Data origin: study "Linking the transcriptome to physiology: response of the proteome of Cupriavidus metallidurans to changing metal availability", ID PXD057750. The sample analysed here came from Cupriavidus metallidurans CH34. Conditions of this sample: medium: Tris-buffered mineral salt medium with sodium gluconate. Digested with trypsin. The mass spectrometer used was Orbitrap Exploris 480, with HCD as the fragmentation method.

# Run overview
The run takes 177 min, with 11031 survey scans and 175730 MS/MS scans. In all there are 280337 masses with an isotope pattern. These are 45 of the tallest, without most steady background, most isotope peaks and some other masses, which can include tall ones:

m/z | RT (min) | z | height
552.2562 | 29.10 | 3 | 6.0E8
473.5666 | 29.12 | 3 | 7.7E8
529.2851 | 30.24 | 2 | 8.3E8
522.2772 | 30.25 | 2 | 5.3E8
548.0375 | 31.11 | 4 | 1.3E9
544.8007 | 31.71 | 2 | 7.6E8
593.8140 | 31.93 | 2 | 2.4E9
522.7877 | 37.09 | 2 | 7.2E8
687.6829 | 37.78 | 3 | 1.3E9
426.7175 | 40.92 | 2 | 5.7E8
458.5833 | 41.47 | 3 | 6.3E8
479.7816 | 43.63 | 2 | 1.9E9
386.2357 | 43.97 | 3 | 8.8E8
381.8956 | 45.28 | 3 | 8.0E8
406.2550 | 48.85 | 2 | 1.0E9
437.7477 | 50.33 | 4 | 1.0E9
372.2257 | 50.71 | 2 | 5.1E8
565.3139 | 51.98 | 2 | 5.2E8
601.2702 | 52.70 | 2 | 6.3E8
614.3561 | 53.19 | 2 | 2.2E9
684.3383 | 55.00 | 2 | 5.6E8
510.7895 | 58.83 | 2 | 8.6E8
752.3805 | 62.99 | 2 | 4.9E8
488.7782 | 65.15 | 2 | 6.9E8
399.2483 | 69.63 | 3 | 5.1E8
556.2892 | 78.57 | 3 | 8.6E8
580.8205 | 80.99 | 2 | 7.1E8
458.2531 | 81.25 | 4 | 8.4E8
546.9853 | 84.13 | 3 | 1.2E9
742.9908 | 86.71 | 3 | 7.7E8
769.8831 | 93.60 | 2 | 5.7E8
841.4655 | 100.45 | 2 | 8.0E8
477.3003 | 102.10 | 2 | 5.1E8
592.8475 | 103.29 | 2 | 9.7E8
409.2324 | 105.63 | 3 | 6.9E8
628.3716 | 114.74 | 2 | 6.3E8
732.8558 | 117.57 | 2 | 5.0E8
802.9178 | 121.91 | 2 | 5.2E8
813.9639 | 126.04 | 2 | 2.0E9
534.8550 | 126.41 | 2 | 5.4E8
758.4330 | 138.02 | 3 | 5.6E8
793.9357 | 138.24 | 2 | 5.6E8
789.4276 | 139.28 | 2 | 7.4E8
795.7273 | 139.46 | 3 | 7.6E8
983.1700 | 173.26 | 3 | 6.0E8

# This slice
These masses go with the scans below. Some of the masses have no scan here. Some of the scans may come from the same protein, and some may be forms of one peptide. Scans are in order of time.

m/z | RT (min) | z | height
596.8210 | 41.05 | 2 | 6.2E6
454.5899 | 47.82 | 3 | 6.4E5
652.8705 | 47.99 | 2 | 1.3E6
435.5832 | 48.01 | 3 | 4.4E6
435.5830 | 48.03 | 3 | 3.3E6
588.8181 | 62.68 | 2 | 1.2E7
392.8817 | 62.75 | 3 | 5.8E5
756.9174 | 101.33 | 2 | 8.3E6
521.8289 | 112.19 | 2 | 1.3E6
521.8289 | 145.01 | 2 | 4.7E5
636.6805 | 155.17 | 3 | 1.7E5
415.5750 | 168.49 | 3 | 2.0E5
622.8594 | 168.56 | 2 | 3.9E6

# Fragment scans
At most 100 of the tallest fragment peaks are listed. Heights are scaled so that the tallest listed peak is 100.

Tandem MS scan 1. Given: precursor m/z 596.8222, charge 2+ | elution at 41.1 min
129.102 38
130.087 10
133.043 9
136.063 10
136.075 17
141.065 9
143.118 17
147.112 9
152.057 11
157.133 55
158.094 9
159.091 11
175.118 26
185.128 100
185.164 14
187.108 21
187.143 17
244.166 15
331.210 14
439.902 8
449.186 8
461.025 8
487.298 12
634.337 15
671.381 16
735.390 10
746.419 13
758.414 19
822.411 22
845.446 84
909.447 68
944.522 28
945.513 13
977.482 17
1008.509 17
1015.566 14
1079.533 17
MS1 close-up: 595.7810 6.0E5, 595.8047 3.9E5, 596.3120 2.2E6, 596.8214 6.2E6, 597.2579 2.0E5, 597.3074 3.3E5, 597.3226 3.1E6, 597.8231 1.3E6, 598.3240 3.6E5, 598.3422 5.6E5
Ions assigned:
| m/z | ion |
|---|---|
| 175.12 | y(1) +R |
| 331.21 | y(3) +GV |
| 487.30 | y(5) +GV |
| 634.34 | y(6) +M[Oxidation] |
| 735.39 | y(7) +T |
| 822.41 | y(8) +S |
| 909.45 | y(9) +S |
| 1008.51 | y(10) +V |
| 1079.53 | y(11) +A |
| 185.13 | b(2) +IA |
| 158.09 | y(1)-NH3 |
| 671.38 | y(7)-CH4SO |
| 758.41 | y(8)-CH4SO |
| 845.45 | y(9)-CH4SO |
| 157.13 | a(2) |
| 187.11 | int(VS) |
Suggested sequence: IAVSSTM[Oxidation]GVGVR
How sure: almost certain, 99%
From: Large ribosomal subunit protein uL1 (rplA, Q1LI17)

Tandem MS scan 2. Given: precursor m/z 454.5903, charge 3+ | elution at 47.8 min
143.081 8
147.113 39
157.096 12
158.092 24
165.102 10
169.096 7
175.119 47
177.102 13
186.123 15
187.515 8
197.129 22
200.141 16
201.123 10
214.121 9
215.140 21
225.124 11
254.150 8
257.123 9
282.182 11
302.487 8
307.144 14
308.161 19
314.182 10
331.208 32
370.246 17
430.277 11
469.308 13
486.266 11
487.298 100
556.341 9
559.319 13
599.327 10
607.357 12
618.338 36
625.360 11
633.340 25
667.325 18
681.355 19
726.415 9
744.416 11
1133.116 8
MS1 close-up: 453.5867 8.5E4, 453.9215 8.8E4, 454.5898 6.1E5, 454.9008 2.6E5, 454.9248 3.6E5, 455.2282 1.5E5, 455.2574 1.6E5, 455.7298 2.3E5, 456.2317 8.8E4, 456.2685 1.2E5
Relative to scan 1, the neutral mass is about 169.12 Da heavier. The peaks in common include scan 1's y(1), y(3) and y(5).
Ions assigned:
| m/z | ion |
|---|---|
| 175.12 | y(1) +R |
| 331.21 | y(3) +GV |
| 430.28 | y(4) +V |
| 487.30 | y(5) +G |
| 618.34 | y(6) +M |
| 370.25 | b(3) +K[Carbamidomethyl]IA |
| 469.31 | b(4) +V |
| 556.34 | b(5) +S |
| 158.09 | y(1)-NH3 |
| 314.18 | y(3)-NH3 |
| 282.18 | b(2)-NH3 |
| 625.36 | b(6)-H2O |
| 726.42 | b(7)-H2O |
| 157.10 | int(GV) |
Suggested sequence: K[Carbamidomethyl]IAVSSTMGVGVR
How sure: about even, 50%
Also possible: [Carbamidomethyl]-KIAVSSTMGVGVR (less likely, 35%)
The fragments leave the site open.
From: Large ribosomal subunit protein uL1 (rplA, Q1LI17)

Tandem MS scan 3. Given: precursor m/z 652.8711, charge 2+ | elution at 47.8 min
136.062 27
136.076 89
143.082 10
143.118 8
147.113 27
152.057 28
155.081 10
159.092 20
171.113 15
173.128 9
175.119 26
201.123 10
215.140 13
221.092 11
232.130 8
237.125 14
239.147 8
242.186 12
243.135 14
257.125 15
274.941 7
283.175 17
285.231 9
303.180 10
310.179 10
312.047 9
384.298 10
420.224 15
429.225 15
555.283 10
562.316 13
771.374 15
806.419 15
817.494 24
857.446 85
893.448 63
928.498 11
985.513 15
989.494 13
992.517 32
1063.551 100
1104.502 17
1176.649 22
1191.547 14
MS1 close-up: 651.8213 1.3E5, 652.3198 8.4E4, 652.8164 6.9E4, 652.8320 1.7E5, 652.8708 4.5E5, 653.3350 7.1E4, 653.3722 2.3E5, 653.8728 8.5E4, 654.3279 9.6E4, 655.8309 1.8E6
Ions assigned:
| m/z | ion |
|---|---|
| 175.12 | y(1) +R |
| 806.42 | y(8) |
| 893.45 | y(9) +S |
| 992.52 | y(10) +V |
| 1063.55 | y(11) +A |
| 1176.65 | y(12) +I |
| 242.19 | b(2) +KI |
| 857.45 | b(9)-H2O |
| 429.23 | b(9)-H2O++ |
| 285.23 | a(3) |
| 143.12 | int(AV-CO) |
| 171.11 | int(AV) |
Suggested sequence: KIAVSSTMGVGVR
How sure: almost certain, 99%
From: Large ribosomal subunit protein uL1 (rplA, Q1LI17)

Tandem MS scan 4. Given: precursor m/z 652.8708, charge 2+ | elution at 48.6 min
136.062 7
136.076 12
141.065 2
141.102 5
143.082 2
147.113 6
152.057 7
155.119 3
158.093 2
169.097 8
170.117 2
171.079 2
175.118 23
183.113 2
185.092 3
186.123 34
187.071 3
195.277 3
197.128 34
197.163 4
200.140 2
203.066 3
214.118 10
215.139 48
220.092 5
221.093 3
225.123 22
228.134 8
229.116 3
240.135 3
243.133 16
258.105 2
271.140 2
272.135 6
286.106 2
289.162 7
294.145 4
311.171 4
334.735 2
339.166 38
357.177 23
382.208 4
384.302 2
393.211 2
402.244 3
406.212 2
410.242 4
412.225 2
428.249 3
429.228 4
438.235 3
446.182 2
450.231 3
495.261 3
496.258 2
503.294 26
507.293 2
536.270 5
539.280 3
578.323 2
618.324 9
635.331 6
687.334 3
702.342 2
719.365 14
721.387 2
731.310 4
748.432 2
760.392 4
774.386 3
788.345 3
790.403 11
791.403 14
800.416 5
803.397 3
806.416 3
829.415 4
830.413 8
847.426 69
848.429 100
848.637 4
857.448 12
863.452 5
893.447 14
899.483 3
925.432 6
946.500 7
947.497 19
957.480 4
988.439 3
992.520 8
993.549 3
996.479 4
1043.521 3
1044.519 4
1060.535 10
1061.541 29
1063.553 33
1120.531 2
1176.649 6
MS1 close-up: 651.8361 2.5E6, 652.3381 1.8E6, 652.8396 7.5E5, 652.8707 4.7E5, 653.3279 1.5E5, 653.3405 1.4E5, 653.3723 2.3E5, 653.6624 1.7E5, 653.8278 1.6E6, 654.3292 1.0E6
The same precursor as scan 3. Shared peaks include scan 3's y(1), y(8), y(9), y(10) and y(11).
Ions assigned:
| m/z | ion |
|---|---|
| 175.12 | y(1) +R |
| 806.42 | y(8) |
| 893.45 | y(9) +S |
| 992.52 | y(10) +V |
| 1063.55 | y(11) +A |
| 438.24 | b(9)++ |
| 158.09 | y(1)-NH3 |
| 857.45 | b(9)-H2O |
| 429.23 | b(9)-H2O++ |
Suggested sequence: KIAVSSTMGVGVR
How sure: highly likely, 90%
From: Large ribosomal subunit protein uL1 (rplA, Q1LI17)
Likely interfering peptide: EINVGATDTLNR/2 at m/z 651.84, with b(2) 243.13, y(2) 289.16, b(3) 357.18, y(3) 402.24, y(4) 503.29, y(6) 719.37, y(7) 790.40, y(8) 847.43, y(10) 1060.54

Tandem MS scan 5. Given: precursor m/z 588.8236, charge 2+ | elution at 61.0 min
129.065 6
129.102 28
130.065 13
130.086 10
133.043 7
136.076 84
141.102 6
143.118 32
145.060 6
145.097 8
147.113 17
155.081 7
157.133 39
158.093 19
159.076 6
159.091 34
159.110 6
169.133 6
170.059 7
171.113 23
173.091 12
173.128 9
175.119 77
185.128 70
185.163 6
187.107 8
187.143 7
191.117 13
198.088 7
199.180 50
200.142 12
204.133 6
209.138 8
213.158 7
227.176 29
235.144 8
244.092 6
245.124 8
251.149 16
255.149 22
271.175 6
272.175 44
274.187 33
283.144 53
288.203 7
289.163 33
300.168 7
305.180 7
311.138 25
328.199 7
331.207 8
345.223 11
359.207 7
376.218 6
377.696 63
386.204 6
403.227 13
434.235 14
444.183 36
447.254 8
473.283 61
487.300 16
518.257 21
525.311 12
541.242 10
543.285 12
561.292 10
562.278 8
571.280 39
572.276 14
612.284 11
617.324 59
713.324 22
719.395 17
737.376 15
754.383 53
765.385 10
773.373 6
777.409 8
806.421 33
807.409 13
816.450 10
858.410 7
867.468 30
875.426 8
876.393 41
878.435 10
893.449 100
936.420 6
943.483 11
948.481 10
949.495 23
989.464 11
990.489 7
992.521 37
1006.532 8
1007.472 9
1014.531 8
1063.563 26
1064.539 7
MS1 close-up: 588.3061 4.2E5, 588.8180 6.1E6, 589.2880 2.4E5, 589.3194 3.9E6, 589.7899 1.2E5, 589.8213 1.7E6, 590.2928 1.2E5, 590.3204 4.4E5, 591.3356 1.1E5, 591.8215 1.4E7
Compared with scan 1, this peptide measures about 16.00 Da lighter. Recurring here: scan 1's b(2), y(1), y(3) and y(5). Moved by the same mass: scan 1's y(7) to 719.40, y(8) to 806.42, y(9) to 893.45, y(10) to 992.52.
Ions assigned:
| m/z | ion |
|---|---|
| 175.12 | y(1) +R |
| 274.19 | y(2) +V |
| 331.21 | y(3) +G |
| 487.30 | y(5) +GV |
| 719.40 | y(7) +TM |
| 806.42 | y(8) +S |
| 893.45 | y(9) +S |
| 992.52 | y(10) +V |
| 1063.56 | y(11) +A |
| 185.13 | b(2) +IA |
| 158.09 | y(1)-NH3 |
| 157.13 | a(2) |
Suggested sequence: IAVSSTMGVGVR
How sure: almost certain, 99%
From: Large ribosomal subunit protein uL1 (rplA, Q1LI17)

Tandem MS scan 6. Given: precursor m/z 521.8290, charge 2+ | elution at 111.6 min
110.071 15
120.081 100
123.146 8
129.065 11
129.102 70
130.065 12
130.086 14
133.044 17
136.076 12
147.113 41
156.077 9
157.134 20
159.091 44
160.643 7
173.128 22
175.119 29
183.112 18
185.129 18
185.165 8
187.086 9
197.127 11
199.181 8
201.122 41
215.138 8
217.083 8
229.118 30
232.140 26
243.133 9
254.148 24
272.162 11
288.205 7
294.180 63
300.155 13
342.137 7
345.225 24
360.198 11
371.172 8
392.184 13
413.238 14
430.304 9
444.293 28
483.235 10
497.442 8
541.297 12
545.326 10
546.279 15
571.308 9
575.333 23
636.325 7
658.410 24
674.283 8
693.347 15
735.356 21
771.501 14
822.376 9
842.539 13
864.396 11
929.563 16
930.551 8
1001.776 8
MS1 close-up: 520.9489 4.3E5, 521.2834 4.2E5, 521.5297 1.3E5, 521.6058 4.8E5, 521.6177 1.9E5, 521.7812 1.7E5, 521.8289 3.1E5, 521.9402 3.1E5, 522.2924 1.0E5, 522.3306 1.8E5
Ions assigned:
| m/z | ion |
|---|---|
| 147.11 | y(1) +K |
| 430.30 | y(4) +ALV |
| 545.33 | y(5) +D |
| 658.41 | y(6) +L |
| 771.50 | y(7) +L |
| 842.54 | y(8) +A |
| 929.56 | y(9) +S |
| 201.12 | b(2) +LS |
| 272.16 | b(3) +A |
| 129.10 | y(1)-H2O |
| 130.09 | y(1)-NH3 |
| 183.11 | b(2)-H2O |
| 254.15 | b(3)-H2O |
| 173.13 | a(2) |
| 300.16 | int(LDA) |
| 413.24 | int(ALLD) |
Suggested sequence: LSALLDALVK
How sure: almost certain, 99%
From: Large ribosomal subunit protein uL1 (rplA, Q1LI17)

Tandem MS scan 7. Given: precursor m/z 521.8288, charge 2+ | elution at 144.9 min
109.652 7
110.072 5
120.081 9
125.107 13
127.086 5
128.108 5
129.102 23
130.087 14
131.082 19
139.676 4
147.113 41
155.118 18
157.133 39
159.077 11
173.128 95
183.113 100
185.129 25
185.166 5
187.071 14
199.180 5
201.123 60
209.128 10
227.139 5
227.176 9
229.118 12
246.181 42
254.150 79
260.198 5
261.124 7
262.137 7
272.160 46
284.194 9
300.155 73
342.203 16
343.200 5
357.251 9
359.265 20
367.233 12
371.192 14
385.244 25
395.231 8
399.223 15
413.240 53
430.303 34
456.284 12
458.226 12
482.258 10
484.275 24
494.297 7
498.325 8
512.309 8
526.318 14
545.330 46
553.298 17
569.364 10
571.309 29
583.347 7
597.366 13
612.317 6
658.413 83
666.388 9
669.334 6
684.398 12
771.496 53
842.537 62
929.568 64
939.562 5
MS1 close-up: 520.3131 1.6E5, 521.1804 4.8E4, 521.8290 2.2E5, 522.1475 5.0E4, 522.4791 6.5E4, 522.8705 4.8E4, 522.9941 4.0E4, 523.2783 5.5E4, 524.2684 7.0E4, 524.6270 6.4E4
The same precursor as scan 6, but 33 min later. Shared peaks include scan 6's b(3), y(1), y(4), y(5), y(6), y(7), y(8) and y(9).
Ions assigned:
| m/z | ion |
|---|---|
| 147.11 | y(1) +K |
| 246.18 | y(2) +V |
| 359.27 | y(3) +L |
| 430.30 | y(4) +A |
| 545.33 | y(5) +D |
| 658.41 | y(6) +L |
| 771.50 | y(7) +L |
| 842.54 | y(8) +A |
| 929.57 | y(9) +S |
| 201.12 | b(2) +LS |
| 272.16 | b(3) +A |
| 385.24 | b(4) +L |
| 498.33 | b(5) +L |
| 684.40 | b(7) +DA |
| 129.10 | y(1)-H2O |
| 130.09 | y(1)-NH3 |
| 456.28 | y(9)-H2O++ |
| 183.11 | b(2)-H2O |
| 254.15 | b(3)-H2O |
| 367.23 | b(4)-H2O |
| 666.39 | b(7)-H2O |
| 173.13 | a(2) |
| 357.25 | a(4) |
| 131.08 | int(SA-CO) |
| 157.13 | int(AL-CO) |
| 159.08 | int(SA) |
| 185.13 | int(AL) |
| 187.07 | int(DA) |
| 199.18 | int(LL-CO) |
| 227.18 | int(LL) |
| 229.12 | int(LD) |
| 284.19 | int(ALV) |
| 300.16 | int(LDA) |
| 342.20 | int(LLD) |
| 399.22 | int(DALV) |
| 413.24 | int(ALLD) |
Suggested sequence: LSALLDALVK
How sure: almost certain, 99%
From: Large ribosomal subunit protein uL1 (rplA, Q1LI17)

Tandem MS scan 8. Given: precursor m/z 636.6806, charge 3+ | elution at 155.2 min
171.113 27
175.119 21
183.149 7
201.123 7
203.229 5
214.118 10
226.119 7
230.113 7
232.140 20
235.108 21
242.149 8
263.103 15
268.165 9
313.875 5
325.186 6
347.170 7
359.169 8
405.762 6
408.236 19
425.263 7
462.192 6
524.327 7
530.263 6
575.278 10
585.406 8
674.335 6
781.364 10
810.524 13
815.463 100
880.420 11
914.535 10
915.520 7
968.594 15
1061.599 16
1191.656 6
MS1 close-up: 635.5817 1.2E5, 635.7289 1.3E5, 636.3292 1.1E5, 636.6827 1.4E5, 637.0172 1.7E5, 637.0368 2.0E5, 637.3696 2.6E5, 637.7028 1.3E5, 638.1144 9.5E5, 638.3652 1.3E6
Ions assigned: no assignments
Suggested sequence: unidentified

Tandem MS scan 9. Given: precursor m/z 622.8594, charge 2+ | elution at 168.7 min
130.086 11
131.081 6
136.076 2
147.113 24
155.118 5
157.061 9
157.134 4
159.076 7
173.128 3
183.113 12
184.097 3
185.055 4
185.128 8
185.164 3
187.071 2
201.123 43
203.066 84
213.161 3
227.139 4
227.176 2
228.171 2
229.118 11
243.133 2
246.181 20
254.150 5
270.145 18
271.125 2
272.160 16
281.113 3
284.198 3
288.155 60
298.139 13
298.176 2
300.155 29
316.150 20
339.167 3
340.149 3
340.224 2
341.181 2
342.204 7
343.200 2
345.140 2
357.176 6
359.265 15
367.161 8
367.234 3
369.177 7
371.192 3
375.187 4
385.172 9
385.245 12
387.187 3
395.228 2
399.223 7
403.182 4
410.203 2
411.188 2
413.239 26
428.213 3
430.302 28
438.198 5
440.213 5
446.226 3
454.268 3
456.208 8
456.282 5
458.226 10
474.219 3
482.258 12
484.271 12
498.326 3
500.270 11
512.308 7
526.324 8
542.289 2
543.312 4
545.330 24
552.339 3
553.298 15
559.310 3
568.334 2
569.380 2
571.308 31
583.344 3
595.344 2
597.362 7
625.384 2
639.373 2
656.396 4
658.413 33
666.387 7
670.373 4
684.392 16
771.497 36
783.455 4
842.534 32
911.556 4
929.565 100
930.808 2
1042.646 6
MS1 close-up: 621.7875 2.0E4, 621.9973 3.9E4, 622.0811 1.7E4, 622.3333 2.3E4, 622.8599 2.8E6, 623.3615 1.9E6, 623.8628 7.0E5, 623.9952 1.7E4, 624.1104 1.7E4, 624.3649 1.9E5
Compared with scan 6, the neutral mass is about 202.06 Da heavier. The peaks in common include scan 6's y(1), y(4), y(5), y(6), y(7), y(8) and y(9). Shifted by that mass: scan 6's b(2) to 403.18 (b(4) here), b(3) to 474.22 (b(5) here).
Ions assigned:
| m/z | ion |
|---|---|
| 147.11 | y(1) +K |
| 246.18 | y(2) +V |
| 359.27 | y(3) +L |
| 430.30 | y(4) +A |
| 545.33 | y(5) +D |
| 658.41 | y(6) +L |
| 771.50 | y(7) +L |
| 842.53 | y(8) +A |
| 929.57 | y(9) +S |
| 1042.65 | y(10) +L |
| 203.07 | b(2) +SN[Deamidated] |
| 316.15 | b(3) +L |
| 403.18 | b(4) +S |
| 474.22 | b(5) +A |
| 130.09 | y(1)-NH3 |
| 228.17 | y(2)-H2O |
| 911.56 | y(9)-H2O |
| 456.28 | y(9)-H2O++ |
| 185.06 | b(2)-H2O |
| 298.14 | b(3)-H2O |
| 385.17 | b(4)-H2O |
| 456.21 | b(5)-H2O |
| 288.16 | a(3) |
| 375.19 | a(4) |
| 446.23 | a(5) |
| 131.08 | int(SA-CO) |
| 157.13 | int(AL-CO) |
| 159.08 | int(SA) |
| 173.13 | int(LS-CO) |
| 183.11 | int(LS-H2O) |
| 185.13 | int(AL) |
| 185.16 | int(LV-CO) |
| 187.07 | int(DA) |
| 201.12 | int(LS) |
| 213.16 | int(LV) |
| 227.18 | int(LL) |
| 229.12 | int(N[Deamidated]L) |
| 254.15 | int(LSA-H2O) |
| 272.16 | int(LSA) |
| 284.20 | int(ALV) |
| 300.16 | int(LDA) |
| 342.20 | int(LLD) |
| 385.25 | int(LSAL) |
| 387.19 | int(N[Deamidated]LSA) |
| 399.22 | int(DALV) |
| 413.24 | int(ALLD) |
Suggested sequence: SN[Deamidated]LSALLDALVK
How sure: almost certain, 98%
From: Large ribosomal subunit protein uL1 (rplA, Q1LI17)

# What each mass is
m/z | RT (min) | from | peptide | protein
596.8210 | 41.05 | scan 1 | IAVSSTM[Oxidation]GVGVR | rplA
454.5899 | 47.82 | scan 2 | K[Carbamidomethyl]IAVSSTMGVGVR (site uncertain) | rplA
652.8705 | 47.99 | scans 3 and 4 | KIAVSSTMGVGVR | rplA
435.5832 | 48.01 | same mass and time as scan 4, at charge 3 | KIAVSSTMGVGVR | rplA
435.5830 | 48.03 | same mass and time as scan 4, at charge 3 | KIAVSSTMGVGVR | rplA
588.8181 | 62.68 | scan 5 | IAVSSTMGVGVR | rplA
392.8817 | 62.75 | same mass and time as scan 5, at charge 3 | IAVSSTMGVGVR | rplA
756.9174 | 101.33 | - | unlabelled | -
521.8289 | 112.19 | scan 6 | LSALLDALVK | rplA
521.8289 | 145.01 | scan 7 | LSALLDALVK | rplA
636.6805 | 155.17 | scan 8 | unlabelled | -
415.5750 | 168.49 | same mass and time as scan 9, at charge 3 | SN[Deamidated]LSALLDALVK | rplA
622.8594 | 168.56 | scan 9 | SN[Deamidated]LSALLDALVK | rplA

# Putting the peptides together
- Scans 1, 2, 3, 4, 5, 6, 7 and 9: 4 peptides of Large ribosomal subunit protein uL1 (rplA, Q1LI17). These scans cover residues 187-198 and 211-223 of its 231 residues.